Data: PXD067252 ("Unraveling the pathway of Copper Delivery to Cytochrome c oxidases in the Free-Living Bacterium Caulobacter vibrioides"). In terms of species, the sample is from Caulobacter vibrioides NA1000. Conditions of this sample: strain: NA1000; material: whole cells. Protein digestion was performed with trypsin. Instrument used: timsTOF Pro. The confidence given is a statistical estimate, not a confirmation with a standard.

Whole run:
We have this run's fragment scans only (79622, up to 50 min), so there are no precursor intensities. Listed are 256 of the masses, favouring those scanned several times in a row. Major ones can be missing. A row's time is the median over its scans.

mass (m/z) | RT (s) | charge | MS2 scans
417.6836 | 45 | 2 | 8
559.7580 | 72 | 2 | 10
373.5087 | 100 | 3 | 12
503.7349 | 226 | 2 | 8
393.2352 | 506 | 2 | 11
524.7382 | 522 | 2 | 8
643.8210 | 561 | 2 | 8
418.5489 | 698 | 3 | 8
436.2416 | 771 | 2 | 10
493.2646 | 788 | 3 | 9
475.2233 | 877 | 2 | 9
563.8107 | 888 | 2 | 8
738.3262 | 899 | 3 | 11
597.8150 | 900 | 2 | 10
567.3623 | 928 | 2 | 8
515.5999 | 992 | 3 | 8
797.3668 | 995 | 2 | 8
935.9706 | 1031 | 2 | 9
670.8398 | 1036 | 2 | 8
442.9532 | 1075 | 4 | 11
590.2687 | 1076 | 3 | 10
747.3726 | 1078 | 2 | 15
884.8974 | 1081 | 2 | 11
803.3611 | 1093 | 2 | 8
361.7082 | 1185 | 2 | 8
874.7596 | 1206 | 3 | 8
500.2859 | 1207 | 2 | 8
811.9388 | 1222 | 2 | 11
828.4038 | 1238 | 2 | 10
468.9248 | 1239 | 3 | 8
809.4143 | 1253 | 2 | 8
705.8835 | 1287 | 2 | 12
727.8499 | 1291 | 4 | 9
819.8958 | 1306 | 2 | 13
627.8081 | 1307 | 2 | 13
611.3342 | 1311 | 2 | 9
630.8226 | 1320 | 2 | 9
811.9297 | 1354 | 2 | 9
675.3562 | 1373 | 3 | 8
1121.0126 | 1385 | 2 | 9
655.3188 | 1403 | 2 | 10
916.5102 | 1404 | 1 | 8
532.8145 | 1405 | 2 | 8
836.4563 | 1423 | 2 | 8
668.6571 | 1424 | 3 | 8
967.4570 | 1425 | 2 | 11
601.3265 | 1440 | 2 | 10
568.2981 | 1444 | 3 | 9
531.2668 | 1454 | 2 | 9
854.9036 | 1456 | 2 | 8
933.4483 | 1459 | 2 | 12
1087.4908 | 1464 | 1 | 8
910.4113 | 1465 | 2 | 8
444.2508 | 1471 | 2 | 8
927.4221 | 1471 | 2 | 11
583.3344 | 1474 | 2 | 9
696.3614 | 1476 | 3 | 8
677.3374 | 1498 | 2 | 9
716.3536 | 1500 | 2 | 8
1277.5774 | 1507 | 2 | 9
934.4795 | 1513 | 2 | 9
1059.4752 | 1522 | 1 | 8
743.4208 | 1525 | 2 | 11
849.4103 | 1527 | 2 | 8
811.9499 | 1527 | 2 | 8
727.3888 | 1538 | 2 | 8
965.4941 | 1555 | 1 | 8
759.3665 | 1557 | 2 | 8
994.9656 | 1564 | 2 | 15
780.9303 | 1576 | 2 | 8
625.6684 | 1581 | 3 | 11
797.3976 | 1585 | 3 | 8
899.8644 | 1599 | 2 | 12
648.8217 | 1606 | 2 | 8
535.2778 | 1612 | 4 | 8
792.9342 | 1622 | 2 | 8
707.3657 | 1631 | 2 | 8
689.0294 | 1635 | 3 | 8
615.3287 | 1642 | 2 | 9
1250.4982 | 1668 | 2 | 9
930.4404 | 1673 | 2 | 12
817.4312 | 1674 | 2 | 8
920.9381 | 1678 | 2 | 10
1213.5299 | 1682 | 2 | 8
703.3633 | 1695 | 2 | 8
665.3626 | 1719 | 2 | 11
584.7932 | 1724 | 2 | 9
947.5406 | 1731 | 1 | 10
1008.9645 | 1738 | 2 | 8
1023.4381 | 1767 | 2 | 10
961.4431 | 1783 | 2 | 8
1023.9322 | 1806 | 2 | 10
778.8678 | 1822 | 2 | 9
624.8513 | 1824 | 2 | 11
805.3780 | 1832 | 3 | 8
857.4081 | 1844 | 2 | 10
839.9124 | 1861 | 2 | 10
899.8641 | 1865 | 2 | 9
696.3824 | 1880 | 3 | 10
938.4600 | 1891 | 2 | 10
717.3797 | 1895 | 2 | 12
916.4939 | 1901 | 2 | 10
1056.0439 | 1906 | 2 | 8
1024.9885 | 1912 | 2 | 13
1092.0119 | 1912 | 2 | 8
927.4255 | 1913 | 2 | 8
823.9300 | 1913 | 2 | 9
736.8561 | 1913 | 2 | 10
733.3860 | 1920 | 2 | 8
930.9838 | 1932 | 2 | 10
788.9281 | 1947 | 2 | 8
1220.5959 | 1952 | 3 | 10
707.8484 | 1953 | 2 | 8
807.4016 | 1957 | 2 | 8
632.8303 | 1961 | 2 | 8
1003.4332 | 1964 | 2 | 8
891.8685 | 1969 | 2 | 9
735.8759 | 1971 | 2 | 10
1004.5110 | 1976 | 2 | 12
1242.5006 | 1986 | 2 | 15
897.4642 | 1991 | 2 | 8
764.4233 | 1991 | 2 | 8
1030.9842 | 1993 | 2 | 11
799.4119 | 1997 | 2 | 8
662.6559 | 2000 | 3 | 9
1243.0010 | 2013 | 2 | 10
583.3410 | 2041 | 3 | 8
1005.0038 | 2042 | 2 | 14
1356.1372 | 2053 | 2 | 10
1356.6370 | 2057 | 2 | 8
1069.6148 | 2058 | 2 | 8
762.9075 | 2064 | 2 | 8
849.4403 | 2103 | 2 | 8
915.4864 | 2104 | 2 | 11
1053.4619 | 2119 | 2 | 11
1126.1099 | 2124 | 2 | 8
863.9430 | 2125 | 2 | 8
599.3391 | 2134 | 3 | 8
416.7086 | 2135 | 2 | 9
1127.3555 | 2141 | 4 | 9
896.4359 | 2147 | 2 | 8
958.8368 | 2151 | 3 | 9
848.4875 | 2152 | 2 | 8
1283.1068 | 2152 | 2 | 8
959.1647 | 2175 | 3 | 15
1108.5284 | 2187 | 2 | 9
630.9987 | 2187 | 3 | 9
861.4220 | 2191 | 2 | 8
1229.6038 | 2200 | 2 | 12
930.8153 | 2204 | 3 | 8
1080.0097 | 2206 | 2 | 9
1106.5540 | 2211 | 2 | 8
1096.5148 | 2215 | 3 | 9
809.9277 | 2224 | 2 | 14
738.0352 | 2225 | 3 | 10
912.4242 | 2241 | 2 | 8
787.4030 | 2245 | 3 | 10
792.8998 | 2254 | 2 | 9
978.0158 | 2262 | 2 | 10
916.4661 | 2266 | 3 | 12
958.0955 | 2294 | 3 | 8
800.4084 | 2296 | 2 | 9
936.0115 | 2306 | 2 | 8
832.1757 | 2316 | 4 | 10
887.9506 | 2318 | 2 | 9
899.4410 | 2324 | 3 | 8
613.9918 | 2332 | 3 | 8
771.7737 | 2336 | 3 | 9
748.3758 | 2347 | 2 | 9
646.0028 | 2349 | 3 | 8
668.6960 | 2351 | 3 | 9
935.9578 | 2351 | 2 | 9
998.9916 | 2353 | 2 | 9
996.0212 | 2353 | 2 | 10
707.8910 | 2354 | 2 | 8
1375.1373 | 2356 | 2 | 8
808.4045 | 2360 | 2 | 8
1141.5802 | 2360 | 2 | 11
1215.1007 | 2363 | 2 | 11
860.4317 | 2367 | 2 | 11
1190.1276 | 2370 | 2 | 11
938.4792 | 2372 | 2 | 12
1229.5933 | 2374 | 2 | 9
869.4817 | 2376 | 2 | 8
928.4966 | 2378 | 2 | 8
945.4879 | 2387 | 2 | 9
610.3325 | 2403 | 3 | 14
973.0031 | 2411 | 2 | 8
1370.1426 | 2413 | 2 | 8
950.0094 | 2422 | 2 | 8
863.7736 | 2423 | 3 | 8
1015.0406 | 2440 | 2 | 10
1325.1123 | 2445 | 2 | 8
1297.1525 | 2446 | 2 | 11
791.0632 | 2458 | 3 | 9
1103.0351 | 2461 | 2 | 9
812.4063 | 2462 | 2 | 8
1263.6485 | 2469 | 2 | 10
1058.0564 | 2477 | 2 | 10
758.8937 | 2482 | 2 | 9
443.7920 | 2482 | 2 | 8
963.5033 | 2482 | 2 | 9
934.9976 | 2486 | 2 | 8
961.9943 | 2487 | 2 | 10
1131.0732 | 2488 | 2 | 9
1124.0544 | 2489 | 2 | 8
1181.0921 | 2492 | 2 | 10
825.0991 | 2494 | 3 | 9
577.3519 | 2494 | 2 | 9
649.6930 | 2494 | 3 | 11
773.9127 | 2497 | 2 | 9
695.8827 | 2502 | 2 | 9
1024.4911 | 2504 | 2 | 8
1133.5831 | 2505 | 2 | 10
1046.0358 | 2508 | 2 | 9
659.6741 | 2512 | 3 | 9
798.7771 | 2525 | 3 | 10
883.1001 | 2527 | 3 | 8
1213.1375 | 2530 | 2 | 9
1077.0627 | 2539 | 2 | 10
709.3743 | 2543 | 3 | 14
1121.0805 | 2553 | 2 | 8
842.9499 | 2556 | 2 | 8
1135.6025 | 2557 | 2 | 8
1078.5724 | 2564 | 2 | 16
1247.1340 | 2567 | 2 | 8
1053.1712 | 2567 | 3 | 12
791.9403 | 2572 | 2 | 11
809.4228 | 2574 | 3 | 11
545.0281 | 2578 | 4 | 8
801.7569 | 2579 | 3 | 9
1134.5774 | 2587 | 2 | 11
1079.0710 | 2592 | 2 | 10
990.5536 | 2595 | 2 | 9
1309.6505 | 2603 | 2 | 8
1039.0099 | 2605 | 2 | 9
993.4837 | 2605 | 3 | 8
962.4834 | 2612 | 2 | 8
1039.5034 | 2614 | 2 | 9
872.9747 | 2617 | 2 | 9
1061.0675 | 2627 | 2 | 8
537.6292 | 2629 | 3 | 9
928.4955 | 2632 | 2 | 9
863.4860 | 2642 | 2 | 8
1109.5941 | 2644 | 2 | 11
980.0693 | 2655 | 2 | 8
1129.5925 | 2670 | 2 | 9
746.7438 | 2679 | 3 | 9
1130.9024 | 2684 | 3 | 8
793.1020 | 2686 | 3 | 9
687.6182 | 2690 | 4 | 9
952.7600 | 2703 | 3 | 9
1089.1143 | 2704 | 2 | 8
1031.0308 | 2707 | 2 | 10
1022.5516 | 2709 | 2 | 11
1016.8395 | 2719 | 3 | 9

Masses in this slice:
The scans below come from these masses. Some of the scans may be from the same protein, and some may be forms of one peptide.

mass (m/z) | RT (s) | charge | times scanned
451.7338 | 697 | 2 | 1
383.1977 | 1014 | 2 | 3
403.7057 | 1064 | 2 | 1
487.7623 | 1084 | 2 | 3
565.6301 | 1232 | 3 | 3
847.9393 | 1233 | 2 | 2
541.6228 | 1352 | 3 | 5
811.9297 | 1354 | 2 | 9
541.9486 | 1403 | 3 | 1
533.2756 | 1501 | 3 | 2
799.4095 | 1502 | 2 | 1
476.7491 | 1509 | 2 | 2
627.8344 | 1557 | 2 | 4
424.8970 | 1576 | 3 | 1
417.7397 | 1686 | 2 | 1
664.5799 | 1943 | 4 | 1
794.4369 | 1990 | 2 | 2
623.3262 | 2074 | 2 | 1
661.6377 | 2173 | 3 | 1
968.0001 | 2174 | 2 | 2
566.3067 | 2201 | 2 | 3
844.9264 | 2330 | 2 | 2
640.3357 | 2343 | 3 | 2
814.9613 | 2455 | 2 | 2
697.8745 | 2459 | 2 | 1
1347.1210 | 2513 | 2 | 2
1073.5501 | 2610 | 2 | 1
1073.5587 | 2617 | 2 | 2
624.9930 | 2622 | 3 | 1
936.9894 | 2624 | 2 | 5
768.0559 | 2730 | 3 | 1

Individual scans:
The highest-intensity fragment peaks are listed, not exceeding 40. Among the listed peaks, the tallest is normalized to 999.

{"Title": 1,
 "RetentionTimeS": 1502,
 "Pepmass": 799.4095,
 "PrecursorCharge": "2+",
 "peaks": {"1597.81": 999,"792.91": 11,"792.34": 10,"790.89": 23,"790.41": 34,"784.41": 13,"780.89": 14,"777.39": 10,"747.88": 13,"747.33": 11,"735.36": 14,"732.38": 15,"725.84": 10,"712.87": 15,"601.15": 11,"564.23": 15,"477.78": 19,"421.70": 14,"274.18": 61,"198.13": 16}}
Likeliest peptide: IPTC(+57.02)GDRPAQLDVR (possible)
From: Xanthine dehydrogenase large subunit (CCNA_02701, A0A0H3CAI4), if the peptide is right
Peaks accounted for:
  274.18 y2
  477.78 y8^2
  790.41 parent-H2O^2
  790.89 parent-NH3^2
  1597.81 parent

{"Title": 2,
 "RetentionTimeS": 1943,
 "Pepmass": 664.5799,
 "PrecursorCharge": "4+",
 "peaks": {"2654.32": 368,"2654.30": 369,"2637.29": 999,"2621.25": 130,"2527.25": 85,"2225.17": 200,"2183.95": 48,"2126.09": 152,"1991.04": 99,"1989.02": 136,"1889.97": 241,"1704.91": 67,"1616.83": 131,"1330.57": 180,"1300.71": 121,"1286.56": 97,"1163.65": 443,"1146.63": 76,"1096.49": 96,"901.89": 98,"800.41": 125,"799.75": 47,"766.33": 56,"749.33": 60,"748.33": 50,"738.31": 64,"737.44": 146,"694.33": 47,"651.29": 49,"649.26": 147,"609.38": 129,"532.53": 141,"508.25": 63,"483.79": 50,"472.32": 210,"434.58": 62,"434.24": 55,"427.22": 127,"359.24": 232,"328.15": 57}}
Likeliest peptide: EEGDVHVWSSTQHPTEVQHLIAR (confident)
From: Xanthine dehydrogenase large subunit (CCNA_02701, A0A0H3CAI4)
Peaks accounted for:
  328.15 PTE internal
  359.24 y3
  434.24 y11^3
  472.32 y4
  609.38 y5
  649.26 b6-H2O
  737.44 y6
  738.31 b13-NH3^2
  748.33 b7-H2O
  766.33 b7
  799.75 y21^3
  800.41 y14-NH3^2
  901.89 b16-NH3^2
  1146.63 y10-NH3
  1163.65 y10
  1300.71 y11
  1616.83 y14
  1889.97 y16
  1989.02 y17
  2126.09 y18
  2183.95 b19
  2225.17 y19

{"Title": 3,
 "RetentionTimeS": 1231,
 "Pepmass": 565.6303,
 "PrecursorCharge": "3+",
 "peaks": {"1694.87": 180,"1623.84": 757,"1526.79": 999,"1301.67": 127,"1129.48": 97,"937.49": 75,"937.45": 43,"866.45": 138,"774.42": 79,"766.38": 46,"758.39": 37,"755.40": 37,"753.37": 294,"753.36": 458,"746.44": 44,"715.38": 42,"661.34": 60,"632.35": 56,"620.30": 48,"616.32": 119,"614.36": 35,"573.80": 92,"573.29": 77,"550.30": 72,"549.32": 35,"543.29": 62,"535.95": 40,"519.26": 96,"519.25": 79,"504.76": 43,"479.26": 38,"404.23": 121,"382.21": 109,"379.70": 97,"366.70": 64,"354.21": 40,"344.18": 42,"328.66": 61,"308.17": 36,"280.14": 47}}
Likeliest peptide: APPQGVHAALPHDSAAR (confident)
From: Xanthine dehydrogenase large subunit (CCNA_02701, A0A0H3CAI4)
Peaks accounted for:
  280.14 HAA internal
  328.66 y6^2
  344.18 b7^2
  379.70 b8^2
  382.21 PQGV internal
  404.23 y4
  479.26 PPQGV internal
  504.76 y10^2
  519.25 y5
  519.26 PQGVH internal
  550.30 b6
  573.29 y11^2
  616.32 PPQGVH internal
  753.37 y7
  758.39 b8
  866.45 y8
  937.49 y9
  1301.67 y13
  1526.79 y15
  1623.84 y16
  1694.87 parent

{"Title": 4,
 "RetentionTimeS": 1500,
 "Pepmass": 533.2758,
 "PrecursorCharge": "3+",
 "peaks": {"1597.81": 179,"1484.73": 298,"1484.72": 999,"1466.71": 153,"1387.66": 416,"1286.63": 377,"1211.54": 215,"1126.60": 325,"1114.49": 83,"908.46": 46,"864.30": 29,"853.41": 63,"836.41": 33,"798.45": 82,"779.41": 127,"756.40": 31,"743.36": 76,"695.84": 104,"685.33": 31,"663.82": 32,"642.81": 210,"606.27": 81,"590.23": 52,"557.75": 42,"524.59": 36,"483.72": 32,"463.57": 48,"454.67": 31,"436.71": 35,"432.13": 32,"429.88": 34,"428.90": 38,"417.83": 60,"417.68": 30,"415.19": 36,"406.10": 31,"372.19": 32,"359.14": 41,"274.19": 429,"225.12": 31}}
Likeliest peptide: IPTC(+57.02)GDRPAQLDVR (probable)
From: Xanthine dehydrogenase large subunit (CCNA_02701, A0A0H3CAI4)
Peaks accounted for:
  274.19 y2
  359.14 PTC(+57.02) internal
  372.19 y3-NH3
  685.33 y12-H2O^2
  798.45 y7
  1126.60 y10
  1286.63 y11
  1387.66 y12
  1466.71 y13-H2O
  1484.73 y13
  1597.81 parent

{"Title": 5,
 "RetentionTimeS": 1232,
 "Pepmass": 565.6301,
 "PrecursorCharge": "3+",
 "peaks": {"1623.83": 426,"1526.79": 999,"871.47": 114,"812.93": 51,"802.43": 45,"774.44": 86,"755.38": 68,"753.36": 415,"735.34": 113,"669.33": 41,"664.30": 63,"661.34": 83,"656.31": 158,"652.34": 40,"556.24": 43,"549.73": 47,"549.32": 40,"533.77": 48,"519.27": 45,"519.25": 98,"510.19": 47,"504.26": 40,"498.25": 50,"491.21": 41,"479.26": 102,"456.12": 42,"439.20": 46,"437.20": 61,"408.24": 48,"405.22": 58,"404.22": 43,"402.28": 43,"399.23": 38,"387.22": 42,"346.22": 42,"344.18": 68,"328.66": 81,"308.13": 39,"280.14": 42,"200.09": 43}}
Same precursor as scan 3 and at about the same time. The peaks in common include scan 3's b7^2, y4, y5, y6^2, y7, y15 and y16.
Likeliest peptide: APPQGVHAALPHDSAAR (probable)
From: Xanthine dehydrogenase large subunit (CCNA_02701, A0A0H3CAI4)
Peaks accounted for:
  280.14 HAA internal
  328.66 y6^2
  344.18 b7^2
  404.22 y4
  519.25 y5
  656.31 y6
  735.34 y7-H2O
  753.36 y7
  755.38 y15-NH3^2
  1526.79 y15
  1623.83 y16

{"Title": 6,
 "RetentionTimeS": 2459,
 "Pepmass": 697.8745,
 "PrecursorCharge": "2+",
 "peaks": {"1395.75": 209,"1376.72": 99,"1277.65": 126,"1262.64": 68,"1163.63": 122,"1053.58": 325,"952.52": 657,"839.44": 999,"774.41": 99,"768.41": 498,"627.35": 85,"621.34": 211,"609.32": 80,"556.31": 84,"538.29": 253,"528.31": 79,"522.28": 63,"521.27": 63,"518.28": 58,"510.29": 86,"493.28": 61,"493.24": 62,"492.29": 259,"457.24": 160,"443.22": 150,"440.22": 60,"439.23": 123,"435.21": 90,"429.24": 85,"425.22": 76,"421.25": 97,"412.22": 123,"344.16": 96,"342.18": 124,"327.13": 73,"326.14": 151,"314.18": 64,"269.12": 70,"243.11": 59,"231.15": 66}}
Likeliest peptide: VGGQTLAFEAFVR (confident)
From: Xanthine dehydrogenase large subunit (CCNA_02701, A0A0H3CAI4)
Peaks accounted for:
  314.18 a4
  342.18 b4
  344.16 GGQT internal
  421.25 y3
  425.22 b5-H2O
  443.22 b5
  492.29 y4
  518.28 y9-H2O^2
  528.31 a6
  538.29 b6-H2O
  556.31 b6
  621.34 y5
  627.35 b7
  768.41 y6
  774.41 b8
  839.44 y7
  952.52 y8
  1053.58 y9
  1163.63 y10-H2O
  1277.65 y12-H2O

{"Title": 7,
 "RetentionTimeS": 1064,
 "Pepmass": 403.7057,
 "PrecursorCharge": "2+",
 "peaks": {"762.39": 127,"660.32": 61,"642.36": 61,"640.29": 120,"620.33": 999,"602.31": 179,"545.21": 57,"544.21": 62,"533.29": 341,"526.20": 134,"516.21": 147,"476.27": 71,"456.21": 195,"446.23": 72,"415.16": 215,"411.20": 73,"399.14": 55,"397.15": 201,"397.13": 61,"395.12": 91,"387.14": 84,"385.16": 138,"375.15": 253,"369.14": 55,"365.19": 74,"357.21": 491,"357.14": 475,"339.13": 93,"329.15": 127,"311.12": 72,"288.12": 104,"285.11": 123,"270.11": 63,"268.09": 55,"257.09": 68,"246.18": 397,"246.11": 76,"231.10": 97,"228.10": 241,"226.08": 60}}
Likeliest peptide: WSGTEVK (confident)
From: Co-chaperonin GroES (groES, B8H164)
Peaks accounted for:
  228.10 SGT-H2O internal
  246.11 SGT internal
  246.18 y2
  270.11 GTE-H2O internal
  288.12 GTE internal
  357.21 y3-H2O
  375.15 SGTE internal
  476.27 y4
  533.29 y5
  602.31 y6-H2O
  620.33 y6

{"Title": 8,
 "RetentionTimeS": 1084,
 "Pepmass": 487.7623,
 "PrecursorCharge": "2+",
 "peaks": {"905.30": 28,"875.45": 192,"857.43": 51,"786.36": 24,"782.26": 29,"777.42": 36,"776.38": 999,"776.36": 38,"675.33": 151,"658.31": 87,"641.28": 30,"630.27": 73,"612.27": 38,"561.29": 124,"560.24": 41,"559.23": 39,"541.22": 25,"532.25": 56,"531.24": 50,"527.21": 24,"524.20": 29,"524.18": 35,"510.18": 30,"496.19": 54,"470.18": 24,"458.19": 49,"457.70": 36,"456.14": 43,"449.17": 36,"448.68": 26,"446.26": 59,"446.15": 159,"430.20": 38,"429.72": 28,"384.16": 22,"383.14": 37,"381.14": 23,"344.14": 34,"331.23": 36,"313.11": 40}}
Likeliest peptide: VVTNDDLAK (confident)
From: Beta-ketoacyl-[acyl-carrier-protein] synthase III (fabH, Q9A8I4)
Peaks accounted for:
  331.23 y3
  429.72 y8-NH3^2
  446.26 y4
  561.29 y5
  658.31 y6-NH3
  675.33 y6
  776.38 y7
  857.43 y8-H2O
  875.45 y8

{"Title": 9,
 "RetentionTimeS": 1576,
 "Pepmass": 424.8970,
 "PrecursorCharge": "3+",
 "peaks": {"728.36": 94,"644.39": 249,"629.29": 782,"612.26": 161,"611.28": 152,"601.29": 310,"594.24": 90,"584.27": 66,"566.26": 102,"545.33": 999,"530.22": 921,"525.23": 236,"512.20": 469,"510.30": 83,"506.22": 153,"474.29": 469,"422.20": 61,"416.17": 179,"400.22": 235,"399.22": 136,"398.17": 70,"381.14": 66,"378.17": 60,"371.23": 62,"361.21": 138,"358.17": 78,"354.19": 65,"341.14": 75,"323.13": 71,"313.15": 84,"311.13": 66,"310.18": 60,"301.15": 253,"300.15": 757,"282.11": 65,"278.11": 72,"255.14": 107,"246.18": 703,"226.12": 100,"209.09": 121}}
Likeliest peptide: NDKGDVVALDVK (confident)
From: Co-chaperonin GroES (groES, B8H164)
Peaks accounted for:
  246.18 y2
  300.15 ALD internal
  301.15 DKG internal
  341.14 b3-NH3
  358.17 b3
  361.21 y3
  398.17 b4-NH3
  399.22 VALD internal
  400.22 KGDV internal
  416.17 DKGD internal
  474.29 y4
  512.20 b5-H2O
  530.22 b5
  545.33 y5
  601.29 a6
  611.28 b6-H2O
  612.26 b6-NH3
  629.29 b6
  644.39 y6
  728.36 b7

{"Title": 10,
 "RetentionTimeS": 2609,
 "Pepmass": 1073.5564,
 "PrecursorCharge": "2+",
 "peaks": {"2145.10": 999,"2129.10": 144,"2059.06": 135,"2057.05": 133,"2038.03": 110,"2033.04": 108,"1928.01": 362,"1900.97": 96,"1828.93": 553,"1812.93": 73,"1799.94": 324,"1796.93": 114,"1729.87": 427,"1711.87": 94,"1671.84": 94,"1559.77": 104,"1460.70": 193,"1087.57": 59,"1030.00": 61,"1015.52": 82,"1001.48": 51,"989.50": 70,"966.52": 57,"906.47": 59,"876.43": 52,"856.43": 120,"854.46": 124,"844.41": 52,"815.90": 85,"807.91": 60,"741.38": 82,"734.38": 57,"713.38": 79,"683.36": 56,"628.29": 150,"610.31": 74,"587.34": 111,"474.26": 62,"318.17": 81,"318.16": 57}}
Likeliest peptide: VDGQDLLIM(+15.99)KESDVLGVVEA (confident)
From: Co-chaperonin GroES (groES, B8H164)
Peaks accounted for:
  318.17 y3
  474.26 y5
  587.34 y6
  628.29 b6
  741.38 b7
  854.46 b8
  856.43 b16-H2O^2
  906.47 b17-NH3^2
  1001.48 b9
  1015.52 y19-NH3^2
  1460.70 b13
  1559.77 b14
  1711.87 b16-H2O
  1729.87 b16
  1828.93 b17
  1928.01 b18
  2057.05 b19

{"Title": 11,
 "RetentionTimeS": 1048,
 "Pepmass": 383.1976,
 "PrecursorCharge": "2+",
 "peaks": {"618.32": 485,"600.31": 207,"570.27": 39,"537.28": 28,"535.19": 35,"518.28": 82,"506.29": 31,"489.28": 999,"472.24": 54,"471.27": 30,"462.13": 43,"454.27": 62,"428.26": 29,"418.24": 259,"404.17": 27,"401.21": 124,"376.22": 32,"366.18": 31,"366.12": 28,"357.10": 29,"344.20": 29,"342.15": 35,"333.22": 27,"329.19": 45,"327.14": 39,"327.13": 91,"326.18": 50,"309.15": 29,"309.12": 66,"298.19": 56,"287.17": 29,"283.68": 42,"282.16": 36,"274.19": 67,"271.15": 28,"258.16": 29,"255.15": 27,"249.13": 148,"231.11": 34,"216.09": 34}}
Likeliest peptide: FEAGSVR (confident)
From: Chaperone protein dnaK (CCNA_01543, A0A0H3C6X4)
Peaks accounted for:
  249.13 a2
  274.19 y2
  401.21 y4-NH3
  418.24 y4
  471.27 y5-H2O
  472.24 y5-NH3
  489.28 y5
  600.31 y6-H2O
  618.32 y6

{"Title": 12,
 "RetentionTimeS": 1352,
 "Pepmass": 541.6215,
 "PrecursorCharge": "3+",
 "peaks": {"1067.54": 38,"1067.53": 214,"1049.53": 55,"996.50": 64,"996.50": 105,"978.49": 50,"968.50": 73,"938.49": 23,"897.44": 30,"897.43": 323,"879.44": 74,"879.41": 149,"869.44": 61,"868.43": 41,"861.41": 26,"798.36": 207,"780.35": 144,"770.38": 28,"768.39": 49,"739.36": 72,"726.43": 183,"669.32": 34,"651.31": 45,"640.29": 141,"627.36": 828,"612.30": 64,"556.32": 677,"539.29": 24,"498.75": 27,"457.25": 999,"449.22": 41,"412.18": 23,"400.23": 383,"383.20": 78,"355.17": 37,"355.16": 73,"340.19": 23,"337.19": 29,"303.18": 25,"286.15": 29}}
Likeliest peptide: EKPQEGEVVAVGPGAR (confident)
From: Co-chaperonin GroES (groES, B8H164)
Peaks accounted for:
  286.15 y3-NH3
  303.18 y3
  337.19 b3-H2O
  355.16 PQE internal
  383.20 y4-NH3
  400.23 y4
  412.18 PQEG internal
  449.22 b8^2
  457.25 y5
  498.75 b9^2
  539.29 y6-NH3
  556.32 y6
  612.30 b5
  627.36 y7
  640.29 PQEGEV internal
  651.31 b6-H2O
  669.32 b6
  726.43 y8
  780.35 b7-H2O
  798.36 b7
  869.44 a8
  879.41 b8-H2O
  897.43 b8
  978.49 b9-H2O
  996.50 b9
  1049.53 b10-H2O
  1067.53 b10

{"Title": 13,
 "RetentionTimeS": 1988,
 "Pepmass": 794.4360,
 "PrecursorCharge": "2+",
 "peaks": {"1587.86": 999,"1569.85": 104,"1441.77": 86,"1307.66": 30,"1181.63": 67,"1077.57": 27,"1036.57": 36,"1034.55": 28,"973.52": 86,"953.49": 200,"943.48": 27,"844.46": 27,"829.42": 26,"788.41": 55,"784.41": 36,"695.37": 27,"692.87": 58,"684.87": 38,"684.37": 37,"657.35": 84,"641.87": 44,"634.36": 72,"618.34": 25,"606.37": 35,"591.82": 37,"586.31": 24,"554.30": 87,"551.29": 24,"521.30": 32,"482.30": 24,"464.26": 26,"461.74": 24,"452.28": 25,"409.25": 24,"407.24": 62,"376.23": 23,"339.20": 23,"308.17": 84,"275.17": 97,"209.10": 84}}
Likeliest peptide: HAVVNISEAIHAAAGK (confident)
From: Beta-ketoacyl-[acyl-carrier-protein] synthase III (fabH, Q9A8I4)
Peaks accounted for:
  209.10 b2
  275.17 y3
  308.17 b3
  407.24 b4
  554.30 y6
  586.31 b11^2
  606.37 a6
  634.36 b6
  657.35 b13^2
  684.37 b14-NH3^2
  684.87 b14-NH3^2+i
  692.87 b14^2
  1034.55 b10
  1181.63 y12
  1441.77 b15
  1587.86 parent

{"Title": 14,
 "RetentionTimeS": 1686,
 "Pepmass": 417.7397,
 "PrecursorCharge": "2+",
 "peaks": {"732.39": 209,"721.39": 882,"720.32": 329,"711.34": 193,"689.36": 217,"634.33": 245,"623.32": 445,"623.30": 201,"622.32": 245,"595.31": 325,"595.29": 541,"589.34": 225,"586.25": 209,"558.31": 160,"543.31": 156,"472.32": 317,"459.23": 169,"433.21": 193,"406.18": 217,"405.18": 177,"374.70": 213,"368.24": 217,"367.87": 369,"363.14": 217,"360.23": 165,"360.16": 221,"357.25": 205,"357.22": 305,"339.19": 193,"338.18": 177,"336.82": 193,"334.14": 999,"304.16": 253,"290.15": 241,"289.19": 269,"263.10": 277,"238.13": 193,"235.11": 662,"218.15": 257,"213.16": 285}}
Likeliest peptide: LVDFAAAK (confident)
From: Xanthine dehydrogenase large subunit (CCNA_02701, A0A0H3CAI4)
Peaks accounted for:
  213.16 b2
  218.15 y2
  289.19 y3
  360.23 y4
  622.32 y6
  721.39 y7

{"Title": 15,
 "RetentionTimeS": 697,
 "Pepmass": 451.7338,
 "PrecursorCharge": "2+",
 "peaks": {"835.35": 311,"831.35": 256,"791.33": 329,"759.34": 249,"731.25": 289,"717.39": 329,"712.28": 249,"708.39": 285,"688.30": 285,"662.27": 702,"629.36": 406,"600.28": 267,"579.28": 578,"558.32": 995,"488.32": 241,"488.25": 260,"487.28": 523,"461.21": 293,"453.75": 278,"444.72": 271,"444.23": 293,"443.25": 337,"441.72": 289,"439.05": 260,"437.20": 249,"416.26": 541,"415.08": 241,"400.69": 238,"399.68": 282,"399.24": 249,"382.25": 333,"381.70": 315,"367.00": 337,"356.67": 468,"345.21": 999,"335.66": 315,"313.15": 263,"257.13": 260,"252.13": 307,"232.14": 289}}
Likeliest peptide: ADSAAAAPTK (confident)
From: Xanthine dehydrogenase large subunit (CCNA_02701, A0A0H3CAI4)
Peaks accounted for:
  345.21 y3
  487.28 y5
  558.32 y6
  629.36 y7

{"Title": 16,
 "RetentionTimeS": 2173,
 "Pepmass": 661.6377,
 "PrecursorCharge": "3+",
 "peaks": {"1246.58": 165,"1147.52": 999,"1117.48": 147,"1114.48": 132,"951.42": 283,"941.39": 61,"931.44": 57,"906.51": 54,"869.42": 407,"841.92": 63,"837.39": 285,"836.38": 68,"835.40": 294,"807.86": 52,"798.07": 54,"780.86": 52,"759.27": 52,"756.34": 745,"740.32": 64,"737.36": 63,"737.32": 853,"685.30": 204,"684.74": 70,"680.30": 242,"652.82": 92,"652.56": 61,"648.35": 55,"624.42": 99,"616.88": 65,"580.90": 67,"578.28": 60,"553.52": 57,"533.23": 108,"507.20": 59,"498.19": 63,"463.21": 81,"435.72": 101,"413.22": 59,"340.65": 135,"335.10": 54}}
Likeliest peptide: RHDFEALYDVGFDGEGR (confident)
From: Xanthine dehydrogenase large subunit (CCNA_02701, A0A0H3CAI4)
Peaks accounted for:
  340.65 y6^2
  533.23 y5
  680.30 y6
  685.30 b5
  737.32 y7
  756.34 b6
  836.38 y8
  869.42 b7
  951.42 y9
  1114.48 y10
  1147.52 b9
  1246.58 b10

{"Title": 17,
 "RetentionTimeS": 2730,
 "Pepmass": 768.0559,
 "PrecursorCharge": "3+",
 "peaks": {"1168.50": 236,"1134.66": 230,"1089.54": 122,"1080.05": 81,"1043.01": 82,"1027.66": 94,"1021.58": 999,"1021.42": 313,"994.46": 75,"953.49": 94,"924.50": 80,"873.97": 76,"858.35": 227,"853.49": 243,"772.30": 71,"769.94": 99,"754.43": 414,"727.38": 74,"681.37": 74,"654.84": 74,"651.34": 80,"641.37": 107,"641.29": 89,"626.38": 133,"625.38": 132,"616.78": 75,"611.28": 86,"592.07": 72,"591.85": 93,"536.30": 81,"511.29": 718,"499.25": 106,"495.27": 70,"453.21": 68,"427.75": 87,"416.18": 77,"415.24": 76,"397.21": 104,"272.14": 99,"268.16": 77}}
Likeliest peptide: AMFHADNAYFLPAVEILSHR (probable)
From: Xanthine dehydrogenase large subunit (CCNA_02701, A0A0H3CAI4)
Peaks accounted for:
  268.16 PAV internal
  495.27 y4-NH3
  511.29 y9^2
  625.38 y5
  641.29 b11^2
  641.37 y11^2
  754.43 y6
  853.49 y7
  858.35 b8
  1021.42 b9
  1021.58 y9
  1134.66 y10
  1168.50 b10

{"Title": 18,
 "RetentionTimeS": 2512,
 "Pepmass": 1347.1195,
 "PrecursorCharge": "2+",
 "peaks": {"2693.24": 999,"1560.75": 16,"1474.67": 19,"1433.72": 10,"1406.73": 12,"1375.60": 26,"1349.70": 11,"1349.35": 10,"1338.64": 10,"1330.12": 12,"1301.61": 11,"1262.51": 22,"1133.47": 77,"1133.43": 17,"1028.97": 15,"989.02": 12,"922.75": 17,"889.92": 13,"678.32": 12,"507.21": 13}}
Likeliest peptide: GTC(+57.02)VLFGDGAGAIVLEPGEGEGTTDDR (possible)
From: Beta-ketoacyl-[acyl-carrier-protein] synthase III (fabH, Q9A8I4), if the peptide is right
Peaks accounted for:
  678.32 b6
  1133.47 y11
  1262.51 y12
  1375.60 y13
  1474.67 y14
  1560.75 b16
  2693.24 parent

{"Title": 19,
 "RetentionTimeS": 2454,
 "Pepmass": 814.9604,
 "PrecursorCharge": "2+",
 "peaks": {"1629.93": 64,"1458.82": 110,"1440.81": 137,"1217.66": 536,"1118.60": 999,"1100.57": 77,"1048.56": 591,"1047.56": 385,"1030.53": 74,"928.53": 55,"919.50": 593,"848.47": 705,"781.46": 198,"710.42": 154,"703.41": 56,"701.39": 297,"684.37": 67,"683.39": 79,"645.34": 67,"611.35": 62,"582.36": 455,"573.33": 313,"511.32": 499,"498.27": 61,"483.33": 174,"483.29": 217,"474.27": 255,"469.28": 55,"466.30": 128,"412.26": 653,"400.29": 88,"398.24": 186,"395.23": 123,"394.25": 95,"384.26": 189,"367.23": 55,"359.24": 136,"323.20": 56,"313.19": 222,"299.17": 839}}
Likeliest peptide: VAQIVAQAFQVDIAR (confident)
From: Xanthine dehydrogenase large subunit (CCNA_02701, A0A0H3CAI4)
Peaks accounted for:
  299.17 b3
  313.19 AQI internal
  359.24 y3
  384.26 a4
  394.25 b4-H2O
  395.23 b4-NH3
  412.26 b4
  474.27 y4
  483.33 a5
  511.32 b5
  573.33 y5
  582.36 b6
  683.39 y6-H2O
  684.37 y6-NH3
  701.39 y6
  710.42 b7
  781.46 b8
  848.47 y7
  919.50 y8
  928.53 b9
  1030.53 y9-NH3
  1047.56 y9
  1118.60 y10
  1217.66 y11
  1440.81 y13-H2O
  1458.82 y13

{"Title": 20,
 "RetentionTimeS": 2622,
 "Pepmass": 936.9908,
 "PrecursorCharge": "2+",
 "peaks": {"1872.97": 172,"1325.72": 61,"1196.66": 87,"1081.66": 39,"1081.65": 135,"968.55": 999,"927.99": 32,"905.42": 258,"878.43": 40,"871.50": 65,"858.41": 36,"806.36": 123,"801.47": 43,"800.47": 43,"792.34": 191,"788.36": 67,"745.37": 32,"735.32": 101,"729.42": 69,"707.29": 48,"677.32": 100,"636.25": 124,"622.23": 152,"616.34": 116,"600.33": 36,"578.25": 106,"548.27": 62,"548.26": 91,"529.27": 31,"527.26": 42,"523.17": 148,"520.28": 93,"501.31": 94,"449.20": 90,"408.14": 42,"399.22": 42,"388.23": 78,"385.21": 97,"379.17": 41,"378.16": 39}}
Likeliest peptide: AVVDYEDLPAAIDIAAAR (confident)
From: Xanthine dehydrogenase large subunit (CCNA_02701, A0A0H3CAI4)
Peaks accounted for:
  378.16 VDY internal
  385.21 b4
  388.23 y4
  408.14 DYE internal
  501.31 y5
  520.28 a5
  523.17 DYED internal
  548.27 b5
  616.34 y6
  677.32 b6
  729.42 y7
  792.34 b7
  800.47 y8
  801.47 y8+i
  871.50 y9
  905.42 b8
  927.99 parent-H2O^2
  968.55 y10
  1081.65 y11
  1196.66 y12
  1325.72 y13
  1872.97 parent

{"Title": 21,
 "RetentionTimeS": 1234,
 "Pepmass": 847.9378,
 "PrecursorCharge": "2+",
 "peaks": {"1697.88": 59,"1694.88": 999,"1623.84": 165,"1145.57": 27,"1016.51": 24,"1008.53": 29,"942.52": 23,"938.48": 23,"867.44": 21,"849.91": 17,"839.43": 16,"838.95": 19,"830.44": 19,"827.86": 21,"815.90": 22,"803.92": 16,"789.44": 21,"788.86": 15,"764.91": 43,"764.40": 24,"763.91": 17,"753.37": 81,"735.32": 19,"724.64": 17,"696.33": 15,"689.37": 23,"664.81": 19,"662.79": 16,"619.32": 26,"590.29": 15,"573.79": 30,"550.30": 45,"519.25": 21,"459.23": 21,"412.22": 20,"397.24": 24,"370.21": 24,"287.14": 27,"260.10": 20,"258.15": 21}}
Same neutral mass as scan 5, in a different charge state and at about the same time. Recurring here: that scan's y5, y7 and y16.
Likeliest peptide: APPQGVHAALPHDSAAR (probable)
From: Xanthine dehydrogenase large subunit (CCNA_02701, A0A0H3CAI4)
Peaks accounted for:
  519.25 y5
  550.30 b6
  753.37 y7
  763.91 y15^2
  764.40 y15^2+i
  764.91 y15^2+2i
  803.92 y16-NH3^2
  838.95 parent-H2O^2
  839.43 parent-NH3^2
  942.52 b10
  1008.53 y10
  1145.57 y11
  1623.84 y16
  1694.88 parent

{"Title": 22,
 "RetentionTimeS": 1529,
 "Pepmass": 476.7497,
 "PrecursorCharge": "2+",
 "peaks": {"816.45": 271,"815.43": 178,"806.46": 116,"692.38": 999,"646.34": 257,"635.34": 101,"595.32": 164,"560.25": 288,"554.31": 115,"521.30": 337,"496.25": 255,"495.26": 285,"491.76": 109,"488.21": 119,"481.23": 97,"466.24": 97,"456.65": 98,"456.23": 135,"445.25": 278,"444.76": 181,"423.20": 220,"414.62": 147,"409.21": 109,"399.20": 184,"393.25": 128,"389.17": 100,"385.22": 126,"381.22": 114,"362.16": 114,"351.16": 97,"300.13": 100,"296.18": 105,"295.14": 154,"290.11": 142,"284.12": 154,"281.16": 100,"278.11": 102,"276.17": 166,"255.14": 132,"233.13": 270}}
Likeliest peptide: M(+15.99)LGNQVFK (confident)
From: Beta-ketoacyl-[acyl-carrier-protein] synthase III (fabH, Q9A8I4)
Peaks accounted for:
  233.13 a2
  276.17 y2-H2O
  300.13 b3-H2O
  393.25 y3
  496.25 b5-CH4SO
  521.30 y4
  560.25 b5
  595.32 b6-CH4SO
  635.34 y5
  692.38 y6

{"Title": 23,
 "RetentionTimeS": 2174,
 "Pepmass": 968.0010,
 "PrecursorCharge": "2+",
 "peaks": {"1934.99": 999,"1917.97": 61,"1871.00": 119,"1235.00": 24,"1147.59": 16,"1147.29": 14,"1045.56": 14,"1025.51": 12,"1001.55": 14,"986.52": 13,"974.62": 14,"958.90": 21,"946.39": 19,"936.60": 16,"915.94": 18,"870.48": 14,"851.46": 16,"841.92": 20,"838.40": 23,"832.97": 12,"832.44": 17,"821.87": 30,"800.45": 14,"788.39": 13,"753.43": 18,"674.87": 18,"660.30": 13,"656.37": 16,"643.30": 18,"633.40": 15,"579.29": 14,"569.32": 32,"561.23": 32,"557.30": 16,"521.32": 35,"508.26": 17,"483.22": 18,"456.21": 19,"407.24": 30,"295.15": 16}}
Likeliest peptide: WSGTEVKVDGQDLLIM(+15.99)K (probable)
From: Co-chaperonin GroES (groES, B8H164)
Peaks accounted for:
  407.24 y3
  561.23 b5
  633.40 y5
  660.30 b6
  788.39 b7
  1147.59 y10
  1934.99 parent

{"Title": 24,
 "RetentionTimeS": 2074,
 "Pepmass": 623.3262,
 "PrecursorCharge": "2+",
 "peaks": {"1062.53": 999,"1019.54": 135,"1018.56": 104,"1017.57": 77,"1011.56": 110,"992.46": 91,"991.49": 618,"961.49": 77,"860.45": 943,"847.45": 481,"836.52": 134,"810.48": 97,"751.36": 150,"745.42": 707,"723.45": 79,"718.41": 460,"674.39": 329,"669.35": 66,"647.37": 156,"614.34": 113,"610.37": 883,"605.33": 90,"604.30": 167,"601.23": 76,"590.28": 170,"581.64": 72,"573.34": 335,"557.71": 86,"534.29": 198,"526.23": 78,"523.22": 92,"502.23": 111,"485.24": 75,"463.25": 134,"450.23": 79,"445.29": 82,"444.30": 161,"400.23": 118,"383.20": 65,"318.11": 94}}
Likeliest peptide: SFSNSLPIPQR (probable)
From: Chaperone protein dnaK (CCNA_01543, A0A0H3C6X4)
Peaks accounted for:
  383.20 y3-NH3
  400.23 y3
  523.22 b5
  610.37 y5
  723.45 y6
  810.48 y7
  1011.56 y9
Another precursor seems to contribute: LNGLEALATTGGK (2+, m/z 622.85): y5 463.25, y6 534.29, y7 647.37, y8 718.41, y9 847.45

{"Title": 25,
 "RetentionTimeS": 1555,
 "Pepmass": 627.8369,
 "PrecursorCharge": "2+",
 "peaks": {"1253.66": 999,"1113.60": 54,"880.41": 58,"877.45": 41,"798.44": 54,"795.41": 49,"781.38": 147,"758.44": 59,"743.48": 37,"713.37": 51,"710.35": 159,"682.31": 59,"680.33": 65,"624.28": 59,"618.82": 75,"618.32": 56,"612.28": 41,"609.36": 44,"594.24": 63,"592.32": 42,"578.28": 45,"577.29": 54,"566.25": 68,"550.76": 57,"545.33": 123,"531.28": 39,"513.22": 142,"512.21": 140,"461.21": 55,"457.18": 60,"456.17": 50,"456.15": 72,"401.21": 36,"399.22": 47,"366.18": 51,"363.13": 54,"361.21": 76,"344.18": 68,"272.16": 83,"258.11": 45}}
Likeliest peptide: ND(-18.01)KGDVVALDVK (unlikely); else NDKGD(-18.01)VVALDVK (unlikely)
From: Co-chaperonin GroES (groES, B8H164), if the peptide is right
Peaks accounted for (top candidate):
  344.18 y3-NH3
  361.21 y3
  399.22 VALD internal
  512.21 b5
  545.33 y5
  594.24 b6-NH3
  710.35 b7
  743.48 y7
  781.38 b8
  877.45 b9-NH3

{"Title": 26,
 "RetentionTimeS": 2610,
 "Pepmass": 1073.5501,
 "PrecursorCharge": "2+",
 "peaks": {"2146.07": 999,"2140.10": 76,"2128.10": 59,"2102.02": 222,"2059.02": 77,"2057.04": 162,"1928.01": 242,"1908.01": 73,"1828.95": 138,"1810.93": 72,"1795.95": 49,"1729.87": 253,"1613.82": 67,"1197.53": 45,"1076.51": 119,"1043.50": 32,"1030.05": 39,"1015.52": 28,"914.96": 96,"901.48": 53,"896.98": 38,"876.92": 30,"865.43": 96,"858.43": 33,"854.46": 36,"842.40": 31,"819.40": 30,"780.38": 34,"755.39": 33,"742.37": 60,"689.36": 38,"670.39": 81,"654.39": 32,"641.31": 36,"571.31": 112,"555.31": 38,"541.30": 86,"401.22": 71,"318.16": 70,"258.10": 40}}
Same precursor as scan 10 and at about the same time. Shared peaks include that scan's b8, b16, b17, b18, b19 and y3.
Likeliest peptide: VDGQDLLIM(+15.99)KESDVLGVVEA (probable)
From: Co-chaperonin GroES (groES, B8H164)
Peaks accounted for:
  318.16 y3
  780.38 b14^2
  854.46 b8
  865.43 b16^2
  914.96 b17^2
  1729.87 b16
  1810.93 b17-H2O
  1828.95 b17
  1928.01 b18
  2057.04 b19
Another precursor seems to contribute: LVADAAISFTDNC(+57.02)VVGIEPR (2+, m/z 1074.04): y3 401.22, b6 541.30, b7 654.39, y6 670.39

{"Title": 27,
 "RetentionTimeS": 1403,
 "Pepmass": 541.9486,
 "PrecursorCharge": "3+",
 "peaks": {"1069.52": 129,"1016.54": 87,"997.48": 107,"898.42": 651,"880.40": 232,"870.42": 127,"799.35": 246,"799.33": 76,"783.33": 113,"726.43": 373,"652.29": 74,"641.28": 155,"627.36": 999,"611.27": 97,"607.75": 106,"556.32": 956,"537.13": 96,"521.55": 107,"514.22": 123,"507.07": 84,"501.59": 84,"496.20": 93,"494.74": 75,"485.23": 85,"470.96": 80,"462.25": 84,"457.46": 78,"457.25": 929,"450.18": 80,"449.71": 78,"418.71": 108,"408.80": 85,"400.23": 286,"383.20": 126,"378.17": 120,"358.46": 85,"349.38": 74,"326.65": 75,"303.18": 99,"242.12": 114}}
Compared with scan 12, this peptide measures about 0.98 Da heavier. The peaks in common include scan 12's y3, y4, y5, y6, y7 and y8. Moved by the same mass: that scan's b7 to 799.35, b8 to 898.42, b9 to 997.48.
Likeliest peptide: EKPQ(+0.98)EGEVVAVGPGAR (likely)
From: Co-chaperonin GroES (groES, B8H164), if the peptide is right
Peaks accounted for:
  303.18 y3
  326.65 b6-H2O^2
  383.20 y4-NH3
  400.23 y4
  457.25 y5
  556.32 y6
  627.36 y7
  641.28 PQ(+0.98)EGEV internal
  652.29 b6-H2O
  726.43 y8
  799.35 b7
  870.42 a8
  880.40 b8-H2O
  898.42 b8
  997.48 b9

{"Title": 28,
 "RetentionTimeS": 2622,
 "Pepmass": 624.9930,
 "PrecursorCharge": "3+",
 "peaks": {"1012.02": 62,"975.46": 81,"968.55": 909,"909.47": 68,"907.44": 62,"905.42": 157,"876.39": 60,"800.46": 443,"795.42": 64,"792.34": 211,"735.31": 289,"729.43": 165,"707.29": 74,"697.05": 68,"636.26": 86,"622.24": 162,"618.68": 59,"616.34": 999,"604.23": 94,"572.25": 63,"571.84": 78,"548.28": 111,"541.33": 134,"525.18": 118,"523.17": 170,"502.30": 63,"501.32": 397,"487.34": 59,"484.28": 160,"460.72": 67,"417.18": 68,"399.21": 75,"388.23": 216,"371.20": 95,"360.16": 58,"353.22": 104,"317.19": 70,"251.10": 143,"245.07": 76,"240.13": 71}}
Same neutral mass as scan 20, in a different charge state and at about the same time. Recurring here: scan 20's b7, b8, y4, y5, y6, y7, y8 and y10.
Likeliest peptide: AVVDYEDLPAAIDIAAAR (probable)
From: Xanthine dehydrogenase large subunit (CCNA_02701, A0A0H3CAI4)
Peaks accounted for:
  371.20 y4-NH3
  388.23 y4
  501.32 y5
  523.17 DYED internal
  541.33 y11^2
  548.28 b5
  616.34 y6
  729.43 y7
  792.34 b7
  800.46 y8
  905.42 b8
  968.55 y10

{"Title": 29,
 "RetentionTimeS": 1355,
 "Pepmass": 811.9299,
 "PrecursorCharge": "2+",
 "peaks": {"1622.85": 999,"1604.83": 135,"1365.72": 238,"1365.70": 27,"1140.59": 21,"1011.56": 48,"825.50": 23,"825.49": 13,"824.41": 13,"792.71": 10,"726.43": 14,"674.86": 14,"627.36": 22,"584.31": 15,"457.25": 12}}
Same neutral mass as scan 12, at another charge and at about the same time. Recurring here: scan 12's y5, y7 and y8.
Likeliest peptide: EKPQEGEVVAVGPGAR (probable)
From: Co-chaperonin GroES (groES, B8H164)
Peaks accounted for:
  457.25 y5
  627.36 y7
  674.86 y14-NH3^2
  726.43 y8
  825.50 y9
  1011.56 y11
  1140.59 y12
  1365.72 y14
  1622.85 parent

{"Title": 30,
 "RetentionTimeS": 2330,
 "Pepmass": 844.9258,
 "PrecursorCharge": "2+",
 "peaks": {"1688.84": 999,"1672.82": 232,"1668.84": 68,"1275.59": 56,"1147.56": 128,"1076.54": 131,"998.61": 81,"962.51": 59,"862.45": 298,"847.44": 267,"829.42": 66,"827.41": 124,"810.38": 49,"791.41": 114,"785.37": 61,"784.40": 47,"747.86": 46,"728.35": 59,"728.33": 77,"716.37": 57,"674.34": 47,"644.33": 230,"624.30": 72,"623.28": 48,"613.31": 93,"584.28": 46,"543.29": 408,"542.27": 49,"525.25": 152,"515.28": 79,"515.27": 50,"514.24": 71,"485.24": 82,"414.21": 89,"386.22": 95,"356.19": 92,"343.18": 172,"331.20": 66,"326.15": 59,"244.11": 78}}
Likeliest peptide: WGVAQADVAFTPDGVR (confident)
From: Xanthine dehydrogenase large subunit (CCNA_02701, A0A0H3CAI4)
Peaks accounted for:
  244.11 b2
  331.20 y3
  343.18 b3
  356.19 GVAQ internal
  386.22 a4
  414.21 b4
  525.25 b5-NH3
  542.27 b5
  543.29 y5
  613.31 b6
  644.33 y6
  728.33 b7
  791.41 y7
  810.38 b8-NH3
  827.41 b8
  862.45 y8
  1076.54 y10
  1147.56 y11
  1688.84 parent

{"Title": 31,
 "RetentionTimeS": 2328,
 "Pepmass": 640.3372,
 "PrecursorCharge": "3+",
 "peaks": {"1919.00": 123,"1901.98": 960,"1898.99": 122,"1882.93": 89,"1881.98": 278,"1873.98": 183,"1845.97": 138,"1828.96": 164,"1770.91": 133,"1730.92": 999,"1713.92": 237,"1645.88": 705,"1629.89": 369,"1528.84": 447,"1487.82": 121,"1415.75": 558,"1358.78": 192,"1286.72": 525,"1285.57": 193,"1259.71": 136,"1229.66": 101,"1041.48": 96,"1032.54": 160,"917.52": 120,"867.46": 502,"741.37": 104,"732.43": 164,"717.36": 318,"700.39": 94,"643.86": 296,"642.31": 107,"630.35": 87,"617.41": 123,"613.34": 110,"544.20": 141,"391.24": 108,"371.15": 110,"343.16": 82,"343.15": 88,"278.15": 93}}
Likeliest peptide: WSGTEVKVDGQDLLIMK (confident)
From: Co-chaperonin GroES (groES, B8H164)
Peaks accounted for:
  278.15 y2
  391.24 y3
  617.41 y5
  630.35 y11^2
  732.43 y6
  917.52 y8
  1032.54 y9
  1259.71 y11
  1285.57 b12-NH3
  1358.78 y12
  1487.82 y13
  1645.88 y15
  1919.00 parent
Another precursor seems to contribute: ADTTLEGLASLKPVMGEGK (3+, m/z 639.67): y7 717.36, y13 1286.72, y14 1415.75, y15 1528.84, y16 1629.89, b18 1770.91, y18 1845.97

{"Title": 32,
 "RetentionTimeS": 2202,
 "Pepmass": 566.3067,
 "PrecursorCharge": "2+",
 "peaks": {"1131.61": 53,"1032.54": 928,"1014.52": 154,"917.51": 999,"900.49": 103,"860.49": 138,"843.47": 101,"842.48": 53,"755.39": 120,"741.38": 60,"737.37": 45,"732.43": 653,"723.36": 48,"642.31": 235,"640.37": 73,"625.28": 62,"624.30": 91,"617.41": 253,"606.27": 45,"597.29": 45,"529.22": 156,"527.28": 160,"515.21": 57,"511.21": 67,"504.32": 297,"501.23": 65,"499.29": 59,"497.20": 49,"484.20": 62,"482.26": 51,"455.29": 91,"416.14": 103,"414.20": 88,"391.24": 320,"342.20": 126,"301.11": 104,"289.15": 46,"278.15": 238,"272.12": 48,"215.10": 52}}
Compared with scan 31, the neutral mass is about 787.39 Da lighter. Shared peaks include that scan's y2, y3, y5, y6, y8 and y9.
Likeliest peptide: VDGQDLLIMK (confident)
From: Co-chaperonin GroES (groES, B8H164)
Peaks accounted for:
  215.10 b2
  272.12 b3
  278.15 y2
  301.11 DGQ internal
  342.20 DLL internal
  391.24 y3
  414.20 GQDL internal
  416.14 DGQD internal
  455.29 DLLI internal
  497.20 b5-H2O
  504.32 y4
  515.21 b5
  617.41 y5
  723.36 b7-H2O
  732.43 y6
  741.38 b7
  842.48 y7-H2O
  843.47 y7-NH3
  860.49 y7
  900.49 y8-NH3
  917.51 y8
  1014.52 y9-H2O
  1032.54 y9
  1131.61 parent

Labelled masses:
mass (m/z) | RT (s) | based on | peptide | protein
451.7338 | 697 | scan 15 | ADSAAAAPTK | Xanthine dehydrogenase large subunit (A0A0H3CAI4)
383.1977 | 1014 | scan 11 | FEAGSVR | Chaperone protein dnaK (A0A0H3C6X4)
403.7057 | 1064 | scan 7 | WSGTEVK | groES
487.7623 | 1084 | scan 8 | VVTNDDLAK | fabH
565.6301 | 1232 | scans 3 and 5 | APPQGVHAALPHDSAAR | Xanthine dehydrogenase large subunit (A0A0H3CAI4)
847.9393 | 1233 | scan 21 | APPQGVHAALPHDSAAR | Xanthine dehydrogenase large subunit (A0A0H3CAI4)
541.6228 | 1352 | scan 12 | EKPQEGEVVAVGPGAR | groES
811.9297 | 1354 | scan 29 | EKPQEGEVVAVGPGAR | groES
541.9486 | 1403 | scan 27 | EKPQ(+0.98)EGEVVAVGPGAR (uncertain) | groES, if the peptide is right
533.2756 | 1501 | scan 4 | IPTC(+57.02)GDRPAQLDVR | Xanthine dehydrogenase large subunit (A0A0H3CAI4)
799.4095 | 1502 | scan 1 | IPTC(+57.02)GDRPAQLDVR (uncertain) | Xanthine dehydrogenase large subunit (A0A0H3CAI4), if the peptide is right
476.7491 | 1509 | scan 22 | M(+15.99)LGNQVFK | fabH
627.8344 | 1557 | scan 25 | ND(-18.01)KGDVVALDVK (only a guess) | groES, if the peptide is right
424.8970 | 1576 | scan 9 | NDKGDVVALDVK | groES
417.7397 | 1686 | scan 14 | LVDFAAAK | Xanthine dehydrogenase large subunit (A0A0H3CAI4)
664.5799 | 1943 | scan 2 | EEGDVHVWSSTQHPTEVQHLIAR | Xanthine dehydrogenase large subunit (A0A0H3CAI4)
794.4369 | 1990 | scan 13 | HAVVNISEAIHAAAGK | fabH
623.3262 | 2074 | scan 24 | SFSNSLPIPQR | Chaperone protein dnaK (A0A0H3C6X4)
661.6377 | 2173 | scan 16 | RHDFEALYDVGFDGEGR | Xanthine dehydrogenase large subunit (A0A0H3CAI4)
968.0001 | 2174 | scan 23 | WSGTEVKVDGQDLLIM(+15.99)K | groES
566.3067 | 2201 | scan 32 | VDGQDLLIMK | groES
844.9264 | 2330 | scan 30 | WGVAQADVAFTPDGVR | Xanthine dehydrogenase large subunit (A0A0H3CAI4)
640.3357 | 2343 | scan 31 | WSGTEVKVDGQDLLIMK | groES
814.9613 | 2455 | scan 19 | VAQIVAQAFQVDIAR | Xanthine dehydrogenase large subunit (A0A0H3CAI4)
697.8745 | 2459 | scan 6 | VGGQTLAFEAFVR | Xanthine dehydrogenase large subunit (A0A0H3CAI4)
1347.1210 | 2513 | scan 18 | GTC(+57.02)VLFGDGAGAIVLEPGEGEGTTDDR (uncertain) | fabH, if the peptide is right
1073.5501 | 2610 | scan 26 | VDGQDLLIM(+15.99)KESDVLGVVEA | groES
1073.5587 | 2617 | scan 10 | VDGQDLLIM(+15.99)KESDVLGVVEA | groES
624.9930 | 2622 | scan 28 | AVVDYEDLPAAIDIAAAR | Xanthine dehydrogenase large subunit (A0A0H3CAI4)
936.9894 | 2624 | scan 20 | AVVDYEDLPAAIDIAAAR | Xanthine dehydrogenase large subunit (A0A0H3CAI4)
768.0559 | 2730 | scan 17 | AMFHADNAYFLPAVEILSHR | Xanthine dehydrogenase large subunit (A0A0H3CAI4)

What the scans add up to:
- Scans 2, 3, 4, 5, 6, 14, 15, 16, 17, 19, 20, 21, 28 and 30: 11 peptides of Xanthine dehydrogenase large subunit (CCNA_02701, A0A0H3CAI4). These scans cover residues 2-28, 130-147, 200-222, 283-299, 325-344, 492-506, 547-583 and 694-707 of its 779 residues. Scan 1 may belong here too.
- Scans 7, 9, 10, 12, 23, 26, 29, 31 and 32: 6 peptides of Co-chaperonin GroES (groES, B8H164). These scans cover residues 33-60 and 70-96 of its 96 residues. Scans 25 and 27 may belong here too.
- Scans 8, 13 and 22: 3 peptides of Beta-ketoacyl-[acyl-carrier-protein] synthase III (fabH, Q9A8I4). These scans cover residues 16-24 and 212-235 of its 322 residues. Scan 18 may belong here too.
- Scans 11 and 24: 2 peptides of Chaperone protein dnaK (CCNA_01543, A0A0H3C6X4). These scans cover residues 261-271 and 343-349 of its 446 residues.